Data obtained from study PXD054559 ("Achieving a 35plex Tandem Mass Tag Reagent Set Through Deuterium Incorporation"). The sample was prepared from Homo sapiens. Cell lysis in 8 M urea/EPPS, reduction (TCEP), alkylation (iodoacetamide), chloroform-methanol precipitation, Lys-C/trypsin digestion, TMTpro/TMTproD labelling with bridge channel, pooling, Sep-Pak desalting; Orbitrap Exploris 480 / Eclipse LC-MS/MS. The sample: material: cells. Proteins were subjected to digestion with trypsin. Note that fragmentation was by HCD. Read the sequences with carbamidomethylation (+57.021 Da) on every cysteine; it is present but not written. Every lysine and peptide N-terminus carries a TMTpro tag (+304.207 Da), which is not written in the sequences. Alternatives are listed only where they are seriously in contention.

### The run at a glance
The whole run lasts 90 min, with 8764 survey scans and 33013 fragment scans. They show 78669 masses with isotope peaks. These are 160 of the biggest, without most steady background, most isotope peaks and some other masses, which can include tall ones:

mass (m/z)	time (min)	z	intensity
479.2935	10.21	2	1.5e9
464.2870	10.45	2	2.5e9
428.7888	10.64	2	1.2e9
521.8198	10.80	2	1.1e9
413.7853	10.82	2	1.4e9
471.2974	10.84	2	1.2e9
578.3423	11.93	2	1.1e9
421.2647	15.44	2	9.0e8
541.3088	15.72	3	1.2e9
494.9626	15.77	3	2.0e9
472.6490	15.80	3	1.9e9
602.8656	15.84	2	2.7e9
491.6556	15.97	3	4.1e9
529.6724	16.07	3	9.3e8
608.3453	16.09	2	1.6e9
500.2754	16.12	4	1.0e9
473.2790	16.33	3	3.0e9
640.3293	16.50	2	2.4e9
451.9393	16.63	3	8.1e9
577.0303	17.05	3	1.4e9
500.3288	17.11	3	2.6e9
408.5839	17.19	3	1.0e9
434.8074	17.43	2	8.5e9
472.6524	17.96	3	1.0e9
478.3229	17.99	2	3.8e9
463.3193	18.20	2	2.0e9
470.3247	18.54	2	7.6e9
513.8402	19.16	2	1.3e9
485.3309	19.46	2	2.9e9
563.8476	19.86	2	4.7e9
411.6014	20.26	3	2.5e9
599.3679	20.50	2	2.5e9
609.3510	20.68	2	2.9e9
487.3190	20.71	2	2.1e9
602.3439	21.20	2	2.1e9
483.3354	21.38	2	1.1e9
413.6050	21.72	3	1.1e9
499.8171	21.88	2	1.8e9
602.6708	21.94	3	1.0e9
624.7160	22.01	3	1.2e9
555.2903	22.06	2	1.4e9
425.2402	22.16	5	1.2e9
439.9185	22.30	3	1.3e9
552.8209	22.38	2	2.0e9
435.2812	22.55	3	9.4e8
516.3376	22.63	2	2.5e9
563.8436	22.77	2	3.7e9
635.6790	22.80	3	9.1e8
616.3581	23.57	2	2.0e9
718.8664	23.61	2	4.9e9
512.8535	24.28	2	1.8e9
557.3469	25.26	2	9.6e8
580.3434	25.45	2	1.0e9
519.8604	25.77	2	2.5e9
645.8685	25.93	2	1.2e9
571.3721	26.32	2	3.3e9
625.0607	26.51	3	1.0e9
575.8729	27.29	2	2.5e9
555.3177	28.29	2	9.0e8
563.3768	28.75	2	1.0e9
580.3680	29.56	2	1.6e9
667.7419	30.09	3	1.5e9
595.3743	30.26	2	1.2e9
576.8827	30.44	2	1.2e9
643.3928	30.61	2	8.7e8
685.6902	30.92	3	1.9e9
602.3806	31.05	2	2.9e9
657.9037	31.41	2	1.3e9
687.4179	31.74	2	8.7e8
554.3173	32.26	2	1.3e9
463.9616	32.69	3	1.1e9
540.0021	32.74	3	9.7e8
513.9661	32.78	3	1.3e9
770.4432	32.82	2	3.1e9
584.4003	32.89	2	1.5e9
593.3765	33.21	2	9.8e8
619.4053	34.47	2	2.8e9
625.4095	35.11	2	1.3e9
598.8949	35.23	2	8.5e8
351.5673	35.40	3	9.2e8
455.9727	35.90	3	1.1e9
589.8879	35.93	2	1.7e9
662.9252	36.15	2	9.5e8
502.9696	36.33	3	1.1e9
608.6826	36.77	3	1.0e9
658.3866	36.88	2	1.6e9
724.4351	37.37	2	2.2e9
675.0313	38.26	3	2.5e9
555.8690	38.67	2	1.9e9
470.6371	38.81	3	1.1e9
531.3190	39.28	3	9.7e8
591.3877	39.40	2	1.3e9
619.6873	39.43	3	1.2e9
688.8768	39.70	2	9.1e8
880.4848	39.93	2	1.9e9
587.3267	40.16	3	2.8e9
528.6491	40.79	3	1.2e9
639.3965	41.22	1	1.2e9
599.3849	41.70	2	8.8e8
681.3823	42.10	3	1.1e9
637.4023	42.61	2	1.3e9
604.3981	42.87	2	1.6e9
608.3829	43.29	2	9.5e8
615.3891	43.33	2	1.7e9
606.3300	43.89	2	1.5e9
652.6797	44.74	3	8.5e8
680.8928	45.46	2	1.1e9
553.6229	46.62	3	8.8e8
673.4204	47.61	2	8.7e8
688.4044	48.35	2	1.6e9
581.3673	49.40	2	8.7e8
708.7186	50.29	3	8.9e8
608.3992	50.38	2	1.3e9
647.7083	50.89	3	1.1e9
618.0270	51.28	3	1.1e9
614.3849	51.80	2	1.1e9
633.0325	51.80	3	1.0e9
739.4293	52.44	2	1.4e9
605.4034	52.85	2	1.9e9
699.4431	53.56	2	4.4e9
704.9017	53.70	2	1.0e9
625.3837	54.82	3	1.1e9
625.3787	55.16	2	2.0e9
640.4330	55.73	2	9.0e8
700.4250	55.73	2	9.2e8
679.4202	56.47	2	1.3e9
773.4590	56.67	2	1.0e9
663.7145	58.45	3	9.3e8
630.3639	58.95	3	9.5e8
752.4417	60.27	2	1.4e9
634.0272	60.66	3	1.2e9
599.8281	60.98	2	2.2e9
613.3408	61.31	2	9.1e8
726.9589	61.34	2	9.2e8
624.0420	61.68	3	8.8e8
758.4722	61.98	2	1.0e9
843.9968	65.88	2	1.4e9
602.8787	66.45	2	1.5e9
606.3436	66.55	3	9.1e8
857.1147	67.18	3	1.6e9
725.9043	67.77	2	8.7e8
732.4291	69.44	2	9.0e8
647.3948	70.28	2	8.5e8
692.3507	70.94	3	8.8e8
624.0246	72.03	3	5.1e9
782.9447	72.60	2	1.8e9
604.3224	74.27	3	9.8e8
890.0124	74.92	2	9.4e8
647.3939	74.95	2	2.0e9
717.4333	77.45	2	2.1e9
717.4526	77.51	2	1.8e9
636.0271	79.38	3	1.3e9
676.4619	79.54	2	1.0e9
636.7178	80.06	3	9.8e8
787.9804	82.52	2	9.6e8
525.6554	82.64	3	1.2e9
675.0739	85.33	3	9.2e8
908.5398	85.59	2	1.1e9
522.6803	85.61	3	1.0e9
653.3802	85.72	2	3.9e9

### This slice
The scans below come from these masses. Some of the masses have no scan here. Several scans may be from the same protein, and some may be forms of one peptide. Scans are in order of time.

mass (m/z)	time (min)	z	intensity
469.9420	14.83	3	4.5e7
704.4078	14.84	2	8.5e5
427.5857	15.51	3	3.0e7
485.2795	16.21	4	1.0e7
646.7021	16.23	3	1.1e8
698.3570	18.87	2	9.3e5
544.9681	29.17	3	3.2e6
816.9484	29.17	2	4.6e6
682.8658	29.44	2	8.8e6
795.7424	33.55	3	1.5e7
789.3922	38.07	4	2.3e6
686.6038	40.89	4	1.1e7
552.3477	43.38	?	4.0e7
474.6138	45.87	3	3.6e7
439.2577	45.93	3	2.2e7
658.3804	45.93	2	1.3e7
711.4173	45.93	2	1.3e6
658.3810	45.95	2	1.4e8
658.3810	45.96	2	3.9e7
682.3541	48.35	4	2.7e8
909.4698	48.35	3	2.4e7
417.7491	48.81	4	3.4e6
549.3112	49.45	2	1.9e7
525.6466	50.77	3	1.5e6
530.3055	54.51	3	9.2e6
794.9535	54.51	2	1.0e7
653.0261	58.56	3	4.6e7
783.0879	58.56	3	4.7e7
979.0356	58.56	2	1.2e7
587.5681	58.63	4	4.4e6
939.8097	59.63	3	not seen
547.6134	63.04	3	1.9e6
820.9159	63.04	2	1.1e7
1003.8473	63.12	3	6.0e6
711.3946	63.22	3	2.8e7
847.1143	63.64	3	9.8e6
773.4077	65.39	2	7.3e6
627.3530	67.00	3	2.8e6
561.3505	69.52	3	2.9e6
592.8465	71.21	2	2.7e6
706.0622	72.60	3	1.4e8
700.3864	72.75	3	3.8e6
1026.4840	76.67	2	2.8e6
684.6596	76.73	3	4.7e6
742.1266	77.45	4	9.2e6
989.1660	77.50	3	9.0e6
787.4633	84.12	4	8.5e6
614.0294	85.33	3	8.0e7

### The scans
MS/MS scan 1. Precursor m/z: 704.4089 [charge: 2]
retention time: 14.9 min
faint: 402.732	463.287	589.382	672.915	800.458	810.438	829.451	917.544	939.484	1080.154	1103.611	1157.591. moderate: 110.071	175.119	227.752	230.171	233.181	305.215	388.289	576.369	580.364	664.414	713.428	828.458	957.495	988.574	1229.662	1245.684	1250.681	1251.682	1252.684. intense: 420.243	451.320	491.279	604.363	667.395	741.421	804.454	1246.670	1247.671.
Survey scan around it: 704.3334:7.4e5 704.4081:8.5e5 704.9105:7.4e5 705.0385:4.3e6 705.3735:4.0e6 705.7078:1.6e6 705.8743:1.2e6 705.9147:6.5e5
Best candidate: DALHSEK
Conf.: 0.99
Fragment annotation: y3 = 667.395 | y4 = 804.454 | b3 = 604.363 | b4 = 741.421 | b1 = 420.243 | b2 = 491.279 | y1 = 451.320 | immonium H = 110.071 | y6 = 988.574 | y2 = 580.364 | cleaved tag = 305.215 | b6 = 957.495 | b5 = 828.458 | a4 = 713.428 | a3 = 576.369 | y5 = 917.544 | a5 = 800.458 | b6-H2O = 939.484 | a2 = 463.287 | b5-H2O = 810.438 | y4^2 = 402.732

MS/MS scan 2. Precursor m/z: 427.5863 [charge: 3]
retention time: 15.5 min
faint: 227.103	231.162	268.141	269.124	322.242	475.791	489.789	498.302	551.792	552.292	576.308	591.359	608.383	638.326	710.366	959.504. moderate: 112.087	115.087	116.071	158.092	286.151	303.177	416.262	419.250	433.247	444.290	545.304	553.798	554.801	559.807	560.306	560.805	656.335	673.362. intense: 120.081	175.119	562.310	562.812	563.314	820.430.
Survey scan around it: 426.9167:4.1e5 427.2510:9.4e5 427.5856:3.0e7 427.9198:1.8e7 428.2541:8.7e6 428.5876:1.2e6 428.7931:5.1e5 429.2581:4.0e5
Best candidate: RFQELQR
Conf.: 0.99
Fragment annotation: y1 = 175.119 | y6 = 820.430 | immonium F = 120.081 | y3 = 416.262 | b4^2 = 433.247 | y4 = 545.304 | immonium R-NH3 = 112.087 | y5 = 673.362 | y5-NH3 = 656.335 | y2-NH3 = 286.151 | y2 = 303.177 | y1-NH3 = 158.092 | b5^2 = 489.789 | b2-NH3 = 591.359 | b1^2 = 231.162 | b2 = 608.383

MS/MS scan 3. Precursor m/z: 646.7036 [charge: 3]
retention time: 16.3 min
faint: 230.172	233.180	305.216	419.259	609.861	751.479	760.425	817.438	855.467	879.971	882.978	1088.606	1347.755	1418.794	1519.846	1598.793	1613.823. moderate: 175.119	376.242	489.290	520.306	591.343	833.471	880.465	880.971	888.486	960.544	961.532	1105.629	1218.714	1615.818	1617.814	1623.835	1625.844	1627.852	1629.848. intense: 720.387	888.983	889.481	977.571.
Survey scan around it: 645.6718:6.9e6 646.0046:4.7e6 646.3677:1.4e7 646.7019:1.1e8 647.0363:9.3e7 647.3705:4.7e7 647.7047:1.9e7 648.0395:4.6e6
Best candidate: NTAELQPESGKR
Conf.: 0.99
Fragment annotation: y6 = 977.571 | b4 = 720.387 | b6 = 961.532 | b5 = 833.471 | y1 = 175.119 | b3 = 591.343 | y6-NH3 = 960.544 | y8 = 1218.714 | y6^2 = 489.290 | y4^2 = 376.242 | y7 = 1105.629 | b2 = 520.306 | b1 = 419.259 | y4 = 751.479 | y8^2 = 609.861 | y9 = 1347.755 | y10 = 1418.794 | y7-NH3 = 1088.606 | y11 = 1519.846 | cleaved tag = 305.216 | y11^2 = 760.425

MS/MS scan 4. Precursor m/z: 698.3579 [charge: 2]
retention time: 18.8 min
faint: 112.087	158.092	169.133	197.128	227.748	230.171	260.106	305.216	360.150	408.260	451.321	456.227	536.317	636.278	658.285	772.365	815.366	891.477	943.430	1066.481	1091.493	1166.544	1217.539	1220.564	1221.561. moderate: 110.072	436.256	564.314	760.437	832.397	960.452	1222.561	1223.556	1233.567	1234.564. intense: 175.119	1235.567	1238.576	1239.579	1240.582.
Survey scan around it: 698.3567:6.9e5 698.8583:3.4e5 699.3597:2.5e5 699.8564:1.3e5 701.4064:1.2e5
Best candidate: MQPVMQSDR
Conf.: 0.99
Fragment annotation: y1 = 175.119 | b2 = 564.314 | y7 = 832.397 | b1 = 436.256 | y8 = 960.452 | b4 = 760.437 | cleaved tag = 305.216 | y1-NH3 = 158.092 | y7-NH3 = 815.366 | a1 = 408.260 | y8-NH3 = 943.430 | b5 = 891.477 | a2 = 536.317 | y5 = 636.278 | internal QPVM = 456.227 | internal PVMQSD = 658.285 | y3-NH3 = 360.150 | immonium R-NH3 = 112.087

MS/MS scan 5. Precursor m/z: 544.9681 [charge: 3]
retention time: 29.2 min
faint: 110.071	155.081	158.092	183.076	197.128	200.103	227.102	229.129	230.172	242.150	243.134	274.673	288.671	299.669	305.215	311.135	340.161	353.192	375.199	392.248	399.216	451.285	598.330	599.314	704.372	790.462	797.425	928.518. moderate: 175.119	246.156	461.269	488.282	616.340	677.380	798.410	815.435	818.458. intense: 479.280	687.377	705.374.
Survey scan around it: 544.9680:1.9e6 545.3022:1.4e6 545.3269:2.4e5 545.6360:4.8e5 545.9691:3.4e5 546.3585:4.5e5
Best candidate: SSPELQAQIEAR
Conf.: 0.99
Fragment annotation: b4 = 705.374 | b2 = 479.280 | y6 = 687.377 | y2 = 246.156 | y7 = 815.435 | y5 = 616.340 | a4 = 677.380 | y4 = 488.282 | b2-H2O = 461.269 | y1 = 175.119 | b5 = 818.458 | y7-NH3 = 798.410 | b1 = 392.248 | internal QA = 200.103 | y3 = 375.199 | y8 = 928.518 | internal PE = 227.102 | y5-NH3 = 599.314 | internal LQ = 242.150 | y1-NH3 = 158.092 | a2 = 451.285 | y2-NH3 = 229.129 | cleaved tag = 305.215 | a5 = 790.462 | y5-H2O = 598.330 | y7-H2O^2 = 399.216 | y5-H2O^2 = 299.669 | y9^3 = 353.192 | y7-H2O = 797.425 | internal EL = 243.134

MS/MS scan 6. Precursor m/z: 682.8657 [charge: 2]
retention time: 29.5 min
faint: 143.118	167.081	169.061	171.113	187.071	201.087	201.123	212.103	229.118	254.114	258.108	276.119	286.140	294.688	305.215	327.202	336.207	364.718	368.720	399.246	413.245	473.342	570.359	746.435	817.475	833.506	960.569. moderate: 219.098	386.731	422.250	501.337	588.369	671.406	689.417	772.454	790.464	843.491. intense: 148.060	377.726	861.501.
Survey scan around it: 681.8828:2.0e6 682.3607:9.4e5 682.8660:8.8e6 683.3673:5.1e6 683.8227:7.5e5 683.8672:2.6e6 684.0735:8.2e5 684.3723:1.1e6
Best candidate: PVSTTAVEGAE
Conf.: 0.99
Fragment annotation: b6 = 861.501 | y1 = 148.060 | b2 = 501.337 | b5-H2O = 772.454 | b5 = 790.464 | b3 = 588.369 | b6-H2O = 843.491 | b4 = 689.417 | b4-H2O = 671.406 | y2 = 219.098 | b7 = 960.569 | internal EG = 187.071 | internal VE = 229.118 | internal VEG = 286.140 | a2 = 473.342 | cleaved tag = 305.215 | b3-H2O = 570.359 | a6 = 833.506 | internal AV-CO = 143.118 | y2-H2O = 201.087 | internal VE-CO = 201.123 | internal AV = 171.113 | y3-H2O = 258.108 | y3 = 276.119 | internal EG-H2O = 169.061

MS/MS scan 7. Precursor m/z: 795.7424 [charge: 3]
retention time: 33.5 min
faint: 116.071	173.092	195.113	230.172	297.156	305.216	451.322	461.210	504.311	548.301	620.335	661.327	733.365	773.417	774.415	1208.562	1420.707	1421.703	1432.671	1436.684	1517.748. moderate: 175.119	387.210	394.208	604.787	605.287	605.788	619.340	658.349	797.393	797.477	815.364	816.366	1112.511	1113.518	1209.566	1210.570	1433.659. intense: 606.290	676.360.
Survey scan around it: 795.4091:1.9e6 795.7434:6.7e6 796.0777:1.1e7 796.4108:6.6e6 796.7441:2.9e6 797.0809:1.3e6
Best candidate: GEGAGPPPPLPPAQPGAEGGGDR
Conf.: 0.90
Fragment annotation: b5 = 676.360 | b5-H2O = 658.349 | y9 = 815.364 | y1 = 175.119 | y13^2 = 604.787 | b4 = 619.340 | internal PPAQ = 394.208 | y14^2 = 661.327 | b6 = 773.417 | internal PAQ = 297.156 | y5 = 461.210 | b3 = 548.301 | cleaved tag = 305.216 | y13 = 1208.562

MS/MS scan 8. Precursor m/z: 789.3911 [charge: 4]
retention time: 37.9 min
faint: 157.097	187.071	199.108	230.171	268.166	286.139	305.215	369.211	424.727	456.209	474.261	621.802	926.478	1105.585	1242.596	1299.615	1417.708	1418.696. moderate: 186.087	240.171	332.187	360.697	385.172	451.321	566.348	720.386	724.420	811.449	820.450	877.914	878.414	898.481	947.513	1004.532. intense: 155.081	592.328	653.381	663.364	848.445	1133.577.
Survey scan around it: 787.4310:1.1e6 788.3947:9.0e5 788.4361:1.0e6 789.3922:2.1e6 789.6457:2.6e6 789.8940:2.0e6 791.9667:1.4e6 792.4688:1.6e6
Best candidate: GTEAGQVGEPGIPTGEAGPSCSSASDK
Conf.: 0.99
Fragment annotation: b6 = 848.445 | y3 = 653.381 | b3 = 592.328 | b4 = 663.364 | b9 = 1133.577 | internal PG = 155.081 | y1 = 451.321 | y2 = 566.348 | y4 = 724.420 | b5 = 720.386 | b7 = 947.513 | internal GQ = 186.087 | y15^2 13C = 878.414 | y6 = 898.481 | y5 = 811.449 | internal PTGE = 385.172 | y15^2 = 877.914 | a6 = 820.450 | b8 = 1004.532 | y10 = 1299.615 | internal PGI = 268.166 | y9 = 1242.596 | internal GE = 187.071 | internal PTGEA = 456.209 | y9^2 = 621.802 | a9 = 1105.585 | cleaved tag = 305.215 | internal VGE = 286.139 | internal GIPT = 369.211 | internal PT = 199.108 | internal VG = 157.097

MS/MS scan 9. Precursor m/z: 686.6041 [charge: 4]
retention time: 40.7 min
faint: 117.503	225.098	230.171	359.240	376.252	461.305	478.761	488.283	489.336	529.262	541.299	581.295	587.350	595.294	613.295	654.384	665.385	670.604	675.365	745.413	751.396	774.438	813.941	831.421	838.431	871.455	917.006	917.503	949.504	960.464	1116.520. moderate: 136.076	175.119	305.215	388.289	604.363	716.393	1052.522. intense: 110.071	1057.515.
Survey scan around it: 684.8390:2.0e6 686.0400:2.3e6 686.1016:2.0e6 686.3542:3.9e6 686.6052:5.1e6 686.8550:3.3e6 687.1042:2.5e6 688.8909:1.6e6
Best candidate: ALDM[+15.9949]SYDHKPEDEVELAR selected as M+1
Conf.: 0.99
Fragment annotation: y9 = 1057.515 | immonium H = 110.071 | cleaved tag = 305.215 | b3 = 604.363 | b7-CH4SO = 1052.522 | immonium Y = 136.076 | y6 = 716.393 | y1 = 175.119 | y7 = 831.421 | y10^2 = 745.413 | b7 = 1116.520 | b1 = 376.252 | b2 = 489.336 | y5 = 587.350 | y11^2 = 813.941 | y8 = 960.464 | y3 = 359.240 | b5 = 838.431 | y9^2 = 529.262 | y12^2 = 871.455 | y4 = 488.283 | b4 = 751.396

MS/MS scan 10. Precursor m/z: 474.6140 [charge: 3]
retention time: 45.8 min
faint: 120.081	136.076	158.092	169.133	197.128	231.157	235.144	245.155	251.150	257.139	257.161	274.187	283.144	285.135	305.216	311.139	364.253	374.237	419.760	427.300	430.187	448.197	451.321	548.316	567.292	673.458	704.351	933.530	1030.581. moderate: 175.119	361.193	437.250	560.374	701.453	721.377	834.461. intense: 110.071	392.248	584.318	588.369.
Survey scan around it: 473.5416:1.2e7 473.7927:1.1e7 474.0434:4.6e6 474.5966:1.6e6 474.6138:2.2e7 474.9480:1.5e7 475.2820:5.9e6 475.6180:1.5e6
Best candidate: SPVLHFYVR
Conf.: 0.99
Fragment annotation: immonium H = 110.071 | b1 = 392.248 | y4 = 584.318 | b3 = 588.369 | y5 = 721.377 | b4 = 701.453 | y1 = 175.119 | a3 = 560.374 | y6 = 834.461 | y3 = 437.250 | y5^2 = 361.193 | y8 = 1030.581 | immonium Y = 136.076 | internal HF = 285.135 | y2-NH3 = 257.161 | internal HF-CO = 257.139 | internal FY = 311.139 | internal LH = 251.150 | a4 = 673.458 | internal FY-CO = 283.144 | internal PV-CO = 169.133 | y5-NH3 = 704.351 | cleaved tag = 305.216 | y7 = 933.530 | internal PV = 197.128 | y1-NH3 = 158.092 | y2 = 274.187 | y4-NH3 = 567.292 | internal HFY = 448.197 | immonium F = 120.081 | a1 = 364.253 | b5^2 = 419.760

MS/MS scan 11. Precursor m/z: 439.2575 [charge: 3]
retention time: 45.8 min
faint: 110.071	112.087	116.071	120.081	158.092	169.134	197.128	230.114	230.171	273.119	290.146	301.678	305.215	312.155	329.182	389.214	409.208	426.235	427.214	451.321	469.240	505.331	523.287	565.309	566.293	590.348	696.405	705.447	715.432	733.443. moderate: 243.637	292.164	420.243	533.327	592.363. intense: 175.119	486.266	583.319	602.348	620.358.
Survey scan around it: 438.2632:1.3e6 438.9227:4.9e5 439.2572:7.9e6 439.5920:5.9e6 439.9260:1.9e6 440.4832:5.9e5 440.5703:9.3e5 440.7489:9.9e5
Best candidate: DLSLPPVDR
Conf.: 0.99
Fragment annotation: y4 = 486.266 | b3 = 620.358 | y5 = 583.319 | b3-H2O = 602.348 | y1 = 175.119 | b1 = 420.243 | b2 = 533.327 | y5^2 = 292.164 | y4^2 = 243.637 | a3 = 592.363 | internal PV-CO = 169.134 | b4 = 733.443 | y5-H2O = 565.309 | y3 = 389.214 | a4 = 705.447 | y4-NH3 = 469.240 | internal PPVD = 409.208 | a2 = 505.331 | y5-NH3 = 566.293 | internal PV = 197.128 | y2-NH3 = 273.119 | internal PVD = 312.155 | y2 = 290.146 | cleaved tag = 305.215 | b4-H2O = 715.432 | y1-NH3 = 158.092 | y6 = 696.405 | immonium R-NH3 = 112.087

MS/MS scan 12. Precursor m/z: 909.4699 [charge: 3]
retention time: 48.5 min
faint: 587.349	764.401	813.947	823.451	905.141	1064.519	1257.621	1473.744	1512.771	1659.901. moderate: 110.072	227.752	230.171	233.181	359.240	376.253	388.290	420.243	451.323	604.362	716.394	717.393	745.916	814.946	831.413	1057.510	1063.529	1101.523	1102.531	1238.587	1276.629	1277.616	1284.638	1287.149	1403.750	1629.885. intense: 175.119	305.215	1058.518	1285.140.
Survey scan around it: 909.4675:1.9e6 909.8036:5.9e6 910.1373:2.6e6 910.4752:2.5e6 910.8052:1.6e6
Best candidate: ALDMSYDHKPEDEVELAR
Conf.: 0.99
Fragment annotation: y1 = 175.119 | cleaved tag = 305.215 | y9 = 1057.510 | b4-H2O = 717.393 | b3 = 604.362 | y6 = 716.394 | b17^2 = 1276.629 | immonium H = 110.072 | b1 = 376.253 | y3 = 359.240 | y7 = 831.413 | y5 = 587.349 | y11^2 = 813.947

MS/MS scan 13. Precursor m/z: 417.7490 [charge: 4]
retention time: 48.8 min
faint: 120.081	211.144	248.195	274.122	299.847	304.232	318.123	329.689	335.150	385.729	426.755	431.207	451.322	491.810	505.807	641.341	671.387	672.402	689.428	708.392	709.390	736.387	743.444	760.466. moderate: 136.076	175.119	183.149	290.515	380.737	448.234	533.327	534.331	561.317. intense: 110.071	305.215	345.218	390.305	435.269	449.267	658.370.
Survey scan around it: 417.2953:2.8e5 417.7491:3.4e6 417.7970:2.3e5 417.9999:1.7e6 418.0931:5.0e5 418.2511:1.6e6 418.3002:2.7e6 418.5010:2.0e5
Best candidate: RLDAHLPLLCR
Conf.: 0.99
Fragment annotation: immonium H = 110.071 | b5^2 = 449.267 | cleaved tag = 305.215 | y5 = 658.370 | b3^2 = 345.218 | y4 = 561.317 | y3 = 448.234 | internal LP-CO = 183.149 | b4^2 = 380.737 | y1 = 175.119 | y5^2 = 329.689 | y2-NH3 = 318.123 | internal LP = 211.144 | y2 = 335.150 | b6^2 = 505.807 | b4 = 760.466 | y3-NH3 = 431.207 | b3 = 689.428 | b3-NH3 = 672.402 | y5-NH3 = 641.341 | b4-NH3 = 743.444 | b5^3 = 299.847 | internal LC = 274.122

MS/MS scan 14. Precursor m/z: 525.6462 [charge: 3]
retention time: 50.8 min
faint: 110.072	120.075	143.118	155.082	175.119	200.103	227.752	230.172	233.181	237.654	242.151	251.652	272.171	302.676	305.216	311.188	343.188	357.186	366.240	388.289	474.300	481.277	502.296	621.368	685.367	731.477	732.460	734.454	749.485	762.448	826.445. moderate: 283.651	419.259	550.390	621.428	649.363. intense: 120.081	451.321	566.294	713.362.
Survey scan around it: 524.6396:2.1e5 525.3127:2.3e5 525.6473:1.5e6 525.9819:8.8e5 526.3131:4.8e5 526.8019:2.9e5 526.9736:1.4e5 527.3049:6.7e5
Best candidate: NM[+15.9949]FLQAVK
Conf.: 0.99
Fragment annotation: immonium F = 120.081 | b2 = 566.294 | y1 = 451.321 | b3 = 713.362 | b1 = 419.259 | y2 = 550.390 | y3 = 621.428 | b3-CH4SO = 649.363 | a3 = 685.367 | y4-NH3 = 732.460 | b4 = 826.445 | y4 = 749.485 | b2-CH4SO = 502.296 | cleaved tag = 305.216 | internal LQ = 242.151 | b4-CH4SO = 762.448 | y4-H2O = 731.477 | internal QA = 200.103

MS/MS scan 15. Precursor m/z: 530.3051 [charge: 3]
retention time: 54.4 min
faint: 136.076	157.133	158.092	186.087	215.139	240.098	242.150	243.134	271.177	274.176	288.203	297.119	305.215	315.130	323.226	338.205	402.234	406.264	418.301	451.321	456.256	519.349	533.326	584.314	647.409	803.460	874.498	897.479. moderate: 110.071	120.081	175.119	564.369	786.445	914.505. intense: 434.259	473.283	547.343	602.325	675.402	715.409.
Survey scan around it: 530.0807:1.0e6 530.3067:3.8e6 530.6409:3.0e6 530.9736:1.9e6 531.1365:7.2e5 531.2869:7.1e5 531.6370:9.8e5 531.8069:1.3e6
Best candidate: ELQQALEGQLR
Conf.: 0.99
Fragment annotation: b1 = 434.259 | b2 = 547.343 | y5 = 602.325 | y6 = 715.409 | b3 = 675.402 | y4 = 473.283 | y7 = 786.445 | y1 = 175.119 | y8 = 914.505 | b4 = 803.460 | y2-NH3 = 271.177 | a2 = 519.349 | internal GQ = 186.087 | cleaved tag = 305.215 | y8-NH3 = 897.479 | a1 = 406.264 | a3 = 647.409 | internal EGQ-H2O = 297.119 | y1-NH3 = 158.092 | y5-H2O = 584.314 | internal LQ = 242.150 | b5 = 874.498 | y2 = 288.203 | internal LE = 243.134 | internal EGQ = 315.130 | internal LE-CO = 215.139 | y4-NH3 = 456.256

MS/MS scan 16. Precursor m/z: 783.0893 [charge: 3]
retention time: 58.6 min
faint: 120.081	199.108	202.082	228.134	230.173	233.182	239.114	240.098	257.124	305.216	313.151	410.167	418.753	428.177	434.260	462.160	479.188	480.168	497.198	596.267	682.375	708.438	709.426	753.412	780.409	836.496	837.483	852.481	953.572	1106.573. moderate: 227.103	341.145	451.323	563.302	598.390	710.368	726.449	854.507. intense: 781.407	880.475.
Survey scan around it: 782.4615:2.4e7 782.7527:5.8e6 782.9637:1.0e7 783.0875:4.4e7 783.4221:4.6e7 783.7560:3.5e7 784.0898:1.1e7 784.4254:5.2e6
Best candidate: EEFAVPENSSVQQFK
Conf.: 0.99
Fragment annotation: b5 = 880.475 | b4 = 781.407 | y1 = 451.323 | y2 = 598.390 | b3 = 710.368 | internal PEN = 341.145 | internal PE = 227.103 | y3 = 726.449 | b2 = 563.302 | y4 = 854.507 | y4-NH3 = 837.483 | immonium F = 120.081 | a5 = 852.481 | y3-NH3 = 709.426 | a4 = 753.412 | internal PE-CO = 199.108 | b1 = 434.260 | internal PENS = 428.177 | a3 = 682.375 | cleaved tag = 305.216 | internal NS = 202.082 | y4-H2O = 836.496 | internal QQ = 257.124 | internal VQ = 228.134 | y3-H2O = 708.438 | y5 = 953.572 | b7 = 1106.573

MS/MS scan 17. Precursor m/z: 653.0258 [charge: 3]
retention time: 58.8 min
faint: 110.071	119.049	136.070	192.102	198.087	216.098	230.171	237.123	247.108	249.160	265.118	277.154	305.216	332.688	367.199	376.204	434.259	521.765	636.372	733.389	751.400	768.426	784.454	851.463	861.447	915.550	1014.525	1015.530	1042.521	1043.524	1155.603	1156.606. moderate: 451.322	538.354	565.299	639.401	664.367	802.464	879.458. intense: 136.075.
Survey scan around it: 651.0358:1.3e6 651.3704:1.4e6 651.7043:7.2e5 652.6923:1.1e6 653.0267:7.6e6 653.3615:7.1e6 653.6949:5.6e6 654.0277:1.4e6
Best candidate: EMVSQYLYTSK
Conf.: 0.99
Fragment annotation: immonium Y = 136.075 | b5 = 879.458 | b2 = 565.299 | y3 = 639.401 | y2 = 538.354 | b3 = 664.367 | y4 = 802.464 | y1 = 451.322 | b6 13C = 1043.524 | b6 = 1042.521 | b1 = 434.259 | b4 = 751.400 | b5-H2O = 861.447 | b4-H2O = 733.389 | internal SQ = 216.098 | internal YL-CO = 249.160 | a5 = 851.463 | y4-H2O = 784.454 | cleaved tag = 305.216 | a6 13C = 1015.530 | a6 = 1014.525 | internal YT-CO = 237.123 | internal YT = 265.118 | b7 13C = 1156.606 | y5 = 915.550 | a3 = 636.372 | b7 = 1155.603 | internal SQ-H2O = 198.087 | internal YL = 277.154 | internal YT-H2O = 247.108

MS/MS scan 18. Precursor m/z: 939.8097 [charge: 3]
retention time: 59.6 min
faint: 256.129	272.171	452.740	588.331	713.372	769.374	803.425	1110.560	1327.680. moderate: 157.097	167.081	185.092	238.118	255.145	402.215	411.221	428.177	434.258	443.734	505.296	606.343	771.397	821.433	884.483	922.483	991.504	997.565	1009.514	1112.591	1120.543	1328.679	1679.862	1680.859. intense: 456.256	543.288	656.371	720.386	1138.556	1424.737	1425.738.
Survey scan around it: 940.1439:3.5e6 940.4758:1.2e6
Best candidate: EATNTTSEPSAPSQDLLDLSPSPR
Conf.: 0.99
Fragment annotation: y13 13C = 1425.738 | y13 = 1424.737 | y6 = 656.371 | y4 = 456.256 | b4 = 720.386 | y5 = 543.288 | b8 = 1138.556 | internal PS-H2O = 167.081 | b3 = 606.343 | internal PSA-H2O = 238.118 | y9 = 997.565 | b5 = 821.433 | internal PS = 185.092 | y7 = 771.397 | internal PSQD = 428.177 | b6 = 922.483 | b2 = 505.296 | y8 = 884.483 | b1 = 434.258 | y10 = 1112.591 | b7-H2O = 991.504 | y16 = 1679.862 | b7 = 1009.514 | b8-H2O = 1120.543 | internal PS-CO = 157.097 | y12 13C = 1328.679 | y2-NH3 = 255.145 | y12 = 1327.680 | internal PSA = 256.129 | y2 = 272.171 | a8 = 1110.560 | b5-H2O = 803.425 | b3-H2O = 588.331

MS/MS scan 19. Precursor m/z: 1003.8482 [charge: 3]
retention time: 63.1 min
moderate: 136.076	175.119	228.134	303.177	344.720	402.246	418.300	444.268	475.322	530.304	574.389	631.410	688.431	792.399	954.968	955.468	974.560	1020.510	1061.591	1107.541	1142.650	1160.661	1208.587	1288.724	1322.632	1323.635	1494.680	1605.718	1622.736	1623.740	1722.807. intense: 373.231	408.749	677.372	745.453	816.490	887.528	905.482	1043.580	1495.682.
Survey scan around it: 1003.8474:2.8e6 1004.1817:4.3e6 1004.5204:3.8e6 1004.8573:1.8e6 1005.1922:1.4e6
Best candidate: IGVGGGAASSVQVQGDNTSDLDFGAVQR
Conf.: 0.99
Fragment annotation: y6 = 677.372 | b6 = 745.453 | b7 = 816.490 | b8 = 887.528 | b10-H2O = 1043.580 | y14 13C = 1495.682 | y8 = 905.482 | b3 = 574.389 | y14 = 1494.680 | y1 = 175.119 | y5 = 530.304 | b1 = 418.300 | y7 = 792.399 | y10 = 1107.541 | internal VQ = 228.134 | b9 = 974.560 | b10 = 1061.591 | y2 = 303.177 | y3 = 402.246 | y12 13C = 1323.635 | y15 13C = 1623.740 | y12 = 1322.632 | b11 = 1160.661 | y15-NH3 = 1605.718 | b12 = 1288.724 | b2 = 475.322 | b4 = 631.410 | y9 = 1020.510 | b11-H2O = 1142.650 | b5 = 688.431 | y11 = 1208.587 | y15 = 1622.736

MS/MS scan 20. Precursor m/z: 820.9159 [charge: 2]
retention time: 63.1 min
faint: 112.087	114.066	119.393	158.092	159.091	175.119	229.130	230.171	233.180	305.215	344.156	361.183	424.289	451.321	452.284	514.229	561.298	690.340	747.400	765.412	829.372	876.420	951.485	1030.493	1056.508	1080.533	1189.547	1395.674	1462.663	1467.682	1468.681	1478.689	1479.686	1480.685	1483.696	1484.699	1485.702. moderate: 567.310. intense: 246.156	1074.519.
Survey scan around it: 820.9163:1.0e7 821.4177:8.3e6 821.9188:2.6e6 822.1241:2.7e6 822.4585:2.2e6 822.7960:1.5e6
Best candidate: FDPTWESLDAR
Conf.: 0.99
Fragment annotation: y9 = 1074.519 | y2 = 246.156 | b2 = 567.310 | y1 = 175.119 | y5 = 561.298 | b4 = 765.412 | immonium W = 159.091 | y9-H2O = 1056.508 | b1 = 452.284 | cleaved tag = 305.215 | y2-NH3 = 229.130 | y1-NH3 = 158.092 | a1 = 424.289 | internal PTWE = 514.229 | y10 = 1189.547 | b4-H2O = 747.400 | b9 = 1395.674 | b5 = 951.485 | y7 = 876.420 | y3-NH3 = 344.156 | y6 = 690.340 | y3 = 361.183 | b6 = 1080.533 | immonium R-NH3 = 112.087

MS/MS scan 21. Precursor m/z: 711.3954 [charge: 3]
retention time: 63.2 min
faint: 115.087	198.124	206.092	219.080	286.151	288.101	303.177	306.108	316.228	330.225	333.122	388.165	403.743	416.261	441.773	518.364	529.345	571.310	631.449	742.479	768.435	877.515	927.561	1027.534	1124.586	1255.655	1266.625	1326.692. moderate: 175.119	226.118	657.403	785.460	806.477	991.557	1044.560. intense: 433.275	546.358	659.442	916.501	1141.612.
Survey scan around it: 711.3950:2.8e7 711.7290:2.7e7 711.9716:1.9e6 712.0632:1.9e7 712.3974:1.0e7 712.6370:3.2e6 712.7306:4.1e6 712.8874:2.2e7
Best candidate: QLIM[+15.9949]ANPQMQQLIQR
Conf.: 0.99
Fragment annotation: b2 = 546.358 | b3 = 659.442 | y9 = 1141.612 | b1 = 433.275 | y7 = 916.501 | internal PQ = 226.118 | y6 = 785.460 | y1 = 175.119 | y8 = 1044.560 | y5 = 657.403 | b4 = 806.477 | b6 = 991.557 | y2 = 303.177 | a2 = 518.364 | y8-NH3 = 1027.534 | y4 = 529.345 | y3 = 416.261 | a3 = 631.449 | b4-CH4SO = 742.479 | b6-CH4SO = 927.561 | b5 = 877.515 | y9^2 = 571.310 | y9-NH3 = 1124.586 | y6-NH3 = 768.435 | internal M[+15.9949]A = 219.080 | internal M[+15.9949]AN = 333.122 | internal PQ-CO = 198.124 | y2-NH3 = 286.151 | internal QMQ = 388.165 | y10 = 1255.655 | y11 = 1326.692

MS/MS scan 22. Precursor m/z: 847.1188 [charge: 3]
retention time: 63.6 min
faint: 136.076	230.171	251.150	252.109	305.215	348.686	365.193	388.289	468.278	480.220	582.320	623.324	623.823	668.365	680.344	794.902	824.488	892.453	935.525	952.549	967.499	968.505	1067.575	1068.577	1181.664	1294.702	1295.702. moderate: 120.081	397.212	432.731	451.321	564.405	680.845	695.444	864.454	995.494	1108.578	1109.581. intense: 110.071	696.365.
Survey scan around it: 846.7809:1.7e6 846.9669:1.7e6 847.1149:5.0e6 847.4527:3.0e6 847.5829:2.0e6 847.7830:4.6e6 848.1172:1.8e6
Best candidate: YNNPAMLHNIDQEMLK
Conf.: 0.99
Fragment annotation: immonium H = 110.071 | b3 = 696.365 | y1 = 451.321 | b5 = 864.454 | b6 = 995.494 | b7 13C = 1109.581 | b7 = 1108.578 | y2 = 564.405 | b9^2 13C = 680.845 | y3 = 695.444 | internal HN = 252.109 | b2 = 582.320 | cleaved tag = 305.215 | y6 13C = 1068.577 | b9^2 = 680.344 | b1 = 468.278 | y6 = 1067.575 | immonium Y = 136.076 | internal LHN = 365.193 | y5 = 952.549 | y4 = 824.488 | b8^2 13C = 623.823 | y8 13C = 1295.702 | a3 = 668.365 | y5-NH3 = 935.525 | internal HNID = 480.220 | a6 13C = 968.505 | b8^2 = 623.324 | internal LH = 251.150 | a6 = 967.499 | y8 = 1294.702

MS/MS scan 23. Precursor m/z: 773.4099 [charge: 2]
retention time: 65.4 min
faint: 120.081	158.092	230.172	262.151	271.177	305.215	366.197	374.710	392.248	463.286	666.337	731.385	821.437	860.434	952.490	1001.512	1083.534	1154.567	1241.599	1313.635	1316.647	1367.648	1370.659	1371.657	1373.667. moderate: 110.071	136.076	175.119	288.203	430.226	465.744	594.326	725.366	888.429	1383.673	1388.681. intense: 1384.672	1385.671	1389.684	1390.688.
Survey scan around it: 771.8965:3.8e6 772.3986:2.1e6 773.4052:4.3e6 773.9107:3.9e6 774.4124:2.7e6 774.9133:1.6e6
Best candidate: SAMMYIQELR
Conf.: 0.99
Fragment annotation: y1 = 175.119 | y2 = 288.203 | b5 = 888.429 | b4 = 725.366 | b3 = 594.326 | immonium Y = 136.076 | b6 = 1001.512 | y9 = 1154.567 | y1-NH3 = 158.092 | b1 = 392.248 | b2 = 463.286 | b8-NH3 = 1241.599 | cleaved tag = 305.215 | y2-NH3 = 271.177 | y7 = 952.490 | a5 = 860.434 | y8 = 1083.534

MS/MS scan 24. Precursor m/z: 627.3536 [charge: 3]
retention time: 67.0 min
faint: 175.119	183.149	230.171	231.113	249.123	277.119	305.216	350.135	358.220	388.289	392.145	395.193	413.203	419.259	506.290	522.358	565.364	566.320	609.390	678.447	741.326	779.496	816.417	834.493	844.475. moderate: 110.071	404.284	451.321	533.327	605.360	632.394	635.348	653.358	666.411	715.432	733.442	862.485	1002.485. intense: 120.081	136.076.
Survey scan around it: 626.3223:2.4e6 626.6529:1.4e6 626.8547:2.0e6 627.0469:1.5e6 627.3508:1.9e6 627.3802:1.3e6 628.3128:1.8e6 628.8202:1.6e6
Best candidate: GGFSYADVLGSAK
Conf.: 0.99
Fragment annotation: immonium F = 120.081 | immonium Y = 136.076 | y1 = 451.321 | b7 = 1002.485 | b4 = 653.358 | y4 = 666.411 | b4-H2O = 635.348 | cleaved tag = 305.216 | b5 = 816.417 | y2 = 522.358 | y3 = 609.390 | y5 = 779.496 | b2 = 419.259 | internal YAD = 350.135

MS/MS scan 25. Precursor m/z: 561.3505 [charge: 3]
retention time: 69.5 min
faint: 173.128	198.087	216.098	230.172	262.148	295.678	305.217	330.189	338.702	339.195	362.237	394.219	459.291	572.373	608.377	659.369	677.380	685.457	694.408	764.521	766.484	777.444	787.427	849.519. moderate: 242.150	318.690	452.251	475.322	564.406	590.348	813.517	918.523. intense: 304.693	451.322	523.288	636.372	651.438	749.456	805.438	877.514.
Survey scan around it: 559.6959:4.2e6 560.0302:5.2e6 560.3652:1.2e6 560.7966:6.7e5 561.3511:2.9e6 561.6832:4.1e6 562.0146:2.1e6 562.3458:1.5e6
Best candidate: GLDSQLISLK
Conf.: 0.99
Fragment annotation: b5 = 805.438 | y1 = 451.322 | y3 = 651.438 | b3 = 590.348 | y2 = 564.406 | b6 = 918.523 | b2 = 475.322 | b4 = 677.380 | y4 = 764.521 | a5 = 777.444 | b4-H2O = 659.369 | b5-H2O = 787.427 | b1 = 362.237 | cleaved tag = 305.217

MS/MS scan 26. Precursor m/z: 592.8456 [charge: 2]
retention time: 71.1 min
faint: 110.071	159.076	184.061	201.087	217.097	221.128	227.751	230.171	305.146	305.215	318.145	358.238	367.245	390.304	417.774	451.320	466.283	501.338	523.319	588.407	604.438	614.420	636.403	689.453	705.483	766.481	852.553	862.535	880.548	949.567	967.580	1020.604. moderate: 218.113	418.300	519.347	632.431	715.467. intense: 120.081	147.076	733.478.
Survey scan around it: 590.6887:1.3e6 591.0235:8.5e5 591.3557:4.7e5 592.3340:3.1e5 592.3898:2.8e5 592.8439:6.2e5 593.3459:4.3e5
Best candidate: LTLTFSAQ
Conf.: 0.99
Fragment annotation: y1 = 147.076 | immonium F = 120.081 | b4 = 733.478 | b3 = 632.431 | b2 = 519.347 | b4-H2O = 715.467 | b1 = 418.300 | y2 = 218.113 | b6-H2O = 949.567 | b3-H2O = 614.420 | a1 = 390.304 | cleaved tag = 305.215 | a3 = 604.438 | y2-NH3 = 201.087 | b2-H2O = 501.338 | b5 = 880.548 | a4 = 705.483 | internal SA = 159.076 | a5 = 852.553 | b6 = 967.580 | b5-H2O = 862.535 | y3 = 305.146 | b7-H2O = 1020.604

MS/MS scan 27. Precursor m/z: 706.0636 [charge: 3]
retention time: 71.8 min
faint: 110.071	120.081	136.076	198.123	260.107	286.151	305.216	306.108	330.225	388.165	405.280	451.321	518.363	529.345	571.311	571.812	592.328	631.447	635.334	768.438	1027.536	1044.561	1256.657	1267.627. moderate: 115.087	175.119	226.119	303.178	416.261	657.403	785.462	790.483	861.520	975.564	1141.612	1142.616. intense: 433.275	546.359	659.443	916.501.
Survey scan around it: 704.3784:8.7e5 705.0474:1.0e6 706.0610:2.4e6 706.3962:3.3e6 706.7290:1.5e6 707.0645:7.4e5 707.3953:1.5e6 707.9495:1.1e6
Relative to scan 21, this peptide measures about 16.00 Da lighter. The peaks in common include scan 21's y3, y4, y5, y6, y7, y8, y9 and y9^2. Shifted by that mass: that scan's b4 to 790.483, b5 to 861.520, b6 to 975.564.
Best candidate: QLIMANPQMQQLIQR
Conf.: 0.99
Fragment annotation: b2 = 546.359 | b3 = 659.443 | b1 = 433.275 | y7 = 916.501 | y9 13C = 1142.616 | y9 = 1141.612 | internal PQ = 226.119 | b4 = 790.483 | y1 = 175.119 | y6 = 785.462 | b5 = 861.520 | b6 = 975.564 | y2 = 303.178 | y5 = 657.403 | y3 = 416.261 | y8 = 1044.561 | y4 = 529.345 | a3 = 631.447 | y8-NH3 = 1027.536 | a2 = 518.363 | y2-NH3 = 286.151 | y6-NH3 = 768.438 | internal PQ-CO = 198.123 | cleaved tag = 305.216 | internal QMQ = 388.165 | internal QM = 260.107 | y9^2 = 571.311 | a1 = 405.280

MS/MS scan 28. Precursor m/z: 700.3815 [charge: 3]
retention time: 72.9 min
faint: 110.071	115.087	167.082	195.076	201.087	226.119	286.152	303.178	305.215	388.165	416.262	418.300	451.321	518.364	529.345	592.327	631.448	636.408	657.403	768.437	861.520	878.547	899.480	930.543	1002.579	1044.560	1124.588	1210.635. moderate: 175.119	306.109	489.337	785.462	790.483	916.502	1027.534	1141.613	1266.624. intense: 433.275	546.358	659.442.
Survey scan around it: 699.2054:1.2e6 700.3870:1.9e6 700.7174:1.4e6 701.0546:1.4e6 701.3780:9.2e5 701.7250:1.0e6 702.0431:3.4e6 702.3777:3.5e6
Best candidate: no confident match

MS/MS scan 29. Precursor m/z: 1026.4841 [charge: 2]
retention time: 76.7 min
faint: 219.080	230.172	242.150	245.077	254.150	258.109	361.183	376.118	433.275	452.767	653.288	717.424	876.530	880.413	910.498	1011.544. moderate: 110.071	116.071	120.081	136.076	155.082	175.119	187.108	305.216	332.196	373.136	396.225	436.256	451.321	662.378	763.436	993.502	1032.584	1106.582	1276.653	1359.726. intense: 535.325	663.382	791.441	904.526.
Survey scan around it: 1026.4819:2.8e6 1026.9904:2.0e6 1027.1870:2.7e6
Best candidate: MVQQLQEDVDMEDAP
Conf.: 0.99
Fragment annotation: b4 = 791.441 | b5 = 904.526 | b3 = 663.382 | b2 = 535.325 | b1 = 436.256 | y1 = 116.071 | cleaved tag = 305.216 | b6 = 1032.584 | b8 = 1276.653 | y2 = 187.108 | internal QED = 373.136 | internal QL = 242.150 | internal DME = 376.118 | internal QE = 258.109 | internal ED = 245.077 | a5 = 876.530

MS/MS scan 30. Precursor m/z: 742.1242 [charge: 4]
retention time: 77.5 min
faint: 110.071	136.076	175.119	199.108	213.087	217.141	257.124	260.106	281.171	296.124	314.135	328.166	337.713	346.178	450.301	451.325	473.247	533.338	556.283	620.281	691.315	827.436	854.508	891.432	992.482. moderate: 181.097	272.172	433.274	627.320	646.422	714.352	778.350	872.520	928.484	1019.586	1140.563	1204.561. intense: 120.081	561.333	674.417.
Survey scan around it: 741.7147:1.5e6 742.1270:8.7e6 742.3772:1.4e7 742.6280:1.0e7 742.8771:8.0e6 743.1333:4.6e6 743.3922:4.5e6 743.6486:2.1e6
Best candidate: QQLPTFLQQMQNPDTLSAM[+15.9949]SNPR
Conf.: 0.99
Fragment annotation: b2 = 561.333 | b3 = 674.417 | immonium F = 120.081 | b1 = 433.274 | y7-CH4SO = 714.352 | y7 = 778.350 | y11-CH4SO = 1140.563 | y9-CH4SO = 928.484 | y2 = 272.172 | y11 = 1204.561 | internal PT-H2O = 181.097 | b5 = 872.520 | a3 = 646.422 | y6-CH4SO = 627.320 | b6 = 1019.586 | internal PD = 213.087 | y4 = 473.247 | b5-H2O = 854.508 | y6 = 691.315 | internal PTF-H2O = 328.166 | y8-CH4SO = 827.436 | a2 = 533.338 | y5 = 620.281 | y9 = 992.482 | internal PDT-H2O = 296.124 | internal QM = 260.106 | y8 = 891.432 | internal PDT = 314.135 | y1 = 175.119 | internal PT = 199.108 | y5-CH4SO = 556.283 | internal PTF = 346.178 | internal QQ = 257.124

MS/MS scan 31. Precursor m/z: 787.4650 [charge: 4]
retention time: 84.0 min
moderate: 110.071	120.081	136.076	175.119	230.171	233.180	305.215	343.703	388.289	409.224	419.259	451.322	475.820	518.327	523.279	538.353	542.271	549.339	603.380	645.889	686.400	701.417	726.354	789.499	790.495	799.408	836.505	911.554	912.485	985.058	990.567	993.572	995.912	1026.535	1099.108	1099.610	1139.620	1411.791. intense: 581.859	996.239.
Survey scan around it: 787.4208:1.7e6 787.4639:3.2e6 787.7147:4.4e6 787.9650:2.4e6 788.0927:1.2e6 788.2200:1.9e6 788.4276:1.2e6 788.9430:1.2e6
Best candidate: NVKPDQWVKLNLGTVGFYR
Conf.: 0.99
Fragment annotation: b5^2 = 581.859 | y9 = 1026.535 | b3^2 = 475.820 | y7 = 799.408 | y1 = 175.119 | y16^2 13C = 1099.610 | y10 = 1139.620 | cleaved tag = 305.215 | b1 = 419.259 | y8 = 912.485 | y4 = 542.271 | b2 = 518.327 | b6^2 = 645.889 | immonium Y = 136.076 | y16^2 = 1099.108 | immonium F = 120.081

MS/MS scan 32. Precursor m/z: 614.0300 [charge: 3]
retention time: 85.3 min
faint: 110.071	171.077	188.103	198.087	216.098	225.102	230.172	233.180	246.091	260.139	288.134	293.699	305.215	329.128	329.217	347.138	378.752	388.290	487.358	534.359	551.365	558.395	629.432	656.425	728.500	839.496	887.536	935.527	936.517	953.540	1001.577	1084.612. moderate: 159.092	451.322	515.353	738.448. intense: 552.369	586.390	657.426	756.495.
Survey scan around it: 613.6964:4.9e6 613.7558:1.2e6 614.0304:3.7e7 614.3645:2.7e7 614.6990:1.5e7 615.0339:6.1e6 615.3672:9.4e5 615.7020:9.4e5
Best candidate: PIAAVMNTWTK
Conf.: 0.99
Fragment annotation: b4 = 657.426 | y2 = 552.369 | b5 = 756.495 | b3 = 586.390 | immonium W = 159.092 | y1 = 451.322 | b2 = 515.353 | y3 = 738.448 | b6 = 887.536 | internal NT = 216.098 | cleaved tag = 305.215 | a2 = 487.358 | internal MN = 246.091 | a5 = 728.500 | b7 = 1001.577 | a4 = 629.432 | y4 = 839.496 | internal NT-H2O = 198.087 | y5 = 953.540 | y5-NH3 = 936.517 | b8-H2O = 1084.612 | internal TW-CO = 260.139 | internal MNT = 347.138 | internal MNT-H2O = 329.128 | y5-H2O = 935.527 | a3 = 558.395 | y2-H2O = 534.359 | internal NT-CO = 188.103 | internal TW = 288.134

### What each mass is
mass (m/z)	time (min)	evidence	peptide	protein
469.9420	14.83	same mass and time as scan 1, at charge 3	DALHSEK	DIAPH1
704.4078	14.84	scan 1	DALHSEK	DIAPH1
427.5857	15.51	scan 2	RFQELQR	PFAS
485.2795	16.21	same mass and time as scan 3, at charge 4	NTAELQPESGKR	PPM1G
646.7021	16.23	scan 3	NTAELQPESGKR	PPM1G
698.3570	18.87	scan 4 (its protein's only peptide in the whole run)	MQPVMQSDR	KLHL9 (or a close relative) (rests on one peptide)
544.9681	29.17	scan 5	SSPELQAQIEAR	PFAS
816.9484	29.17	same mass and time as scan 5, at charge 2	SSPELQAQIEAR	PFAS
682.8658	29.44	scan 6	PVSTTAVEGAE	PSMD5
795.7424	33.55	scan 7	GEGAGPPPPLPPAQPGAEGGGDR	ATAD3A (or a close relative)
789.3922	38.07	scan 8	GTEAGQVGEPGIPTGEAGPSCSSASDK	PPM1G
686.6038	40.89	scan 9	ALDM[+15.9949]SYDHKPEDEVELAR selected as M+1	PPM1G
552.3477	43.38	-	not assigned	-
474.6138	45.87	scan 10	SPVLHFYVR	PFAS
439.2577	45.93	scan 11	DLSLPPVDR	NPEPPS
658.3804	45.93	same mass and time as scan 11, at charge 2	DLSLPPVDR	NPEPPS
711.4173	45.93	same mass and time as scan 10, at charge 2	SPVLHFYVR	PFAS
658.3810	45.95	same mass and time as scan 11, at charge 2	DLSLPPVDR	NPEPPS
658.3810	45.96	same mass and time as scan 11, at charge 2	DLSLPPVDR	NPEPPS
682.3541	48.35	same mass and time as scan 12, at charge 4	ALDMSYDHKPEDEVELAR	PPM1G
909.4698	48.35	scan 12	ALDMSYDHKPEDEVELAR	PPM1G
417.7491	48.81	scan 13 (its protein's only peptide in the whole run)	RLDAHLPLLCR	HPS6 (rests on one peptide)
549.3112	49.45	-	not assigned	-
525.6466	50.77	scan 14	NM[+15.9949]FLQAVK	DIAPH1
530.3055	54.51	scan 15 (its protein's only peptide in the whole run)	ELQQALEGQLR	DEF6 (rests on one peptide)
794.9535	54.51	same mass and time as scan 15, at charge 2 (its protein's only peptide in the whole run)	ELQQALEGQLR	DEF6 (rests on one peptide)
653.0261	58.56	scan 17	EMVSQYLYTSK	DIAPH1
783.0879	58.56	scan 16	EEFAVPENSSVQQFK	UBQLN1 (or a close relative)
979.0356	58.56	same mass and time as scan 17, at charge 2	EMVSQYLYTSK	DIAPH1
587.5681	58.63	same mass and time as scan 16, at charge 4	EEFAVPENSSVQQFK	UBQLN1 (or a close relative)
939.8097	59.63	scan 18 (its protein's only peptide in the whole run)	EATNTTSEPSAPSQDLLDLSPSPR	TOM1L1 (rests on one peptide)
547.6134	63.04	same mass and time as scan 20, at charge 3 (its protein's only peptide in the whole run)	FDPTWESLDAR	FUCA2 (rests on one peptide)
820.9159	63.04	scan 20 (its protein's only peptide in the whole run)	FDPTWESLDAR	FUCA2 (rests on one peptide)
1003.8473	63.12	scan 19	IGVGGGAASSVQVQGDNTSDLDFGAVQR	PFAS
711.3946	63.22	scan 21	QLIM[+15.9949]ANPQMQQLIQR	UBQLN1 (or a close relative)
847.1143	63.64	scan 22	YNNPAMLHNIDQEMLK	COPS3
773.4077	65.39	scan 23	SAMMYIQELR	DIAPH1
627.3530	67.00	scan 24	GGFSYADVLGSAK	PFAS
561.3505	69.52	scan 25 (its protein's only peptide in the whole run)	GLDSQLISLK	RCOR2 (rests on one peptide)
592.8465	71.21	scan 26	LTLTFSAQ	DIAPH1
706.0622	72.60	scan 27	QLIMANPQMQQLIQR	UBQLN1 (or a close relative)
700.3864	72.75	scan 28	not assigned	-
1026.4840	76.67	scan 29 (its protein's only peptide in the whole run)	MVQQLQEDVDMEDAP	RSL24D1 (rests on one peptide)
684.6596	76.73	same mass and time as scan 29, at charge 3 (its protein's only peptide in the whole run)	MVQQLQEDVDMEDAP	RSL24D1 (rests on one peptide)
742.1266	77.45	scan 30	QQLPTFLQQMQNPDTLSAM[+15.9949]SNPR	UBQLN1
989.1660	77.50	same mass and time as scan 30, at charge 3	QQLPTFLQQMQNPDTLSAM[+15.9949]SNPR	UBQLN1
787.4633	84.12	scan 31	NVKPDQWVKLNLGTVGFYR	NPEPPS
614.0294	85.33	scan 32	PIAAVMNTWTK	NPEPPS

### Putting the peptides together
- Scans 1, 14, 17, 23 and 26: 5 peptides of Protein diaphanous homolog 1 (DIAPH1, O60610). These scans cover residues 123-133, 144-153, 521-527, 815-822 and 1143-1150 of its 1272 residues.
- Scans 2, 5, 10, 19 and 24: 5 peptides of Phosphoribosylformylglycinamidine synthase (PFAS, O15067). These scans cover residues 2-10, 206-212, 459-486, 1115-1127 and 1241-1252 of its 1338 residues.
- Scans 3, 8, 9 and 12: 3 peptides of Protein phosphatase 1G (PPM1G, O15355). These scans cover residues 221-247, 359-376 and 509-520 of its 546 residues.
- Scans 11, 31 and 32: 3 peptides of Puromycin-sensitive aminopeptidase (NPEPPS, P55786). These scans cover residues 489-499, 572-590 and 607-615 of its 919 residues.
- Scans 16, 21, 27 and 30: 3 peptides of Ubiquilin-1 (UBQLN1, Q9UMX0). These scans cover residues 48-62, 207-221 and 436-458 of its 589 residues. 2 of the peptides could also come from a close relative.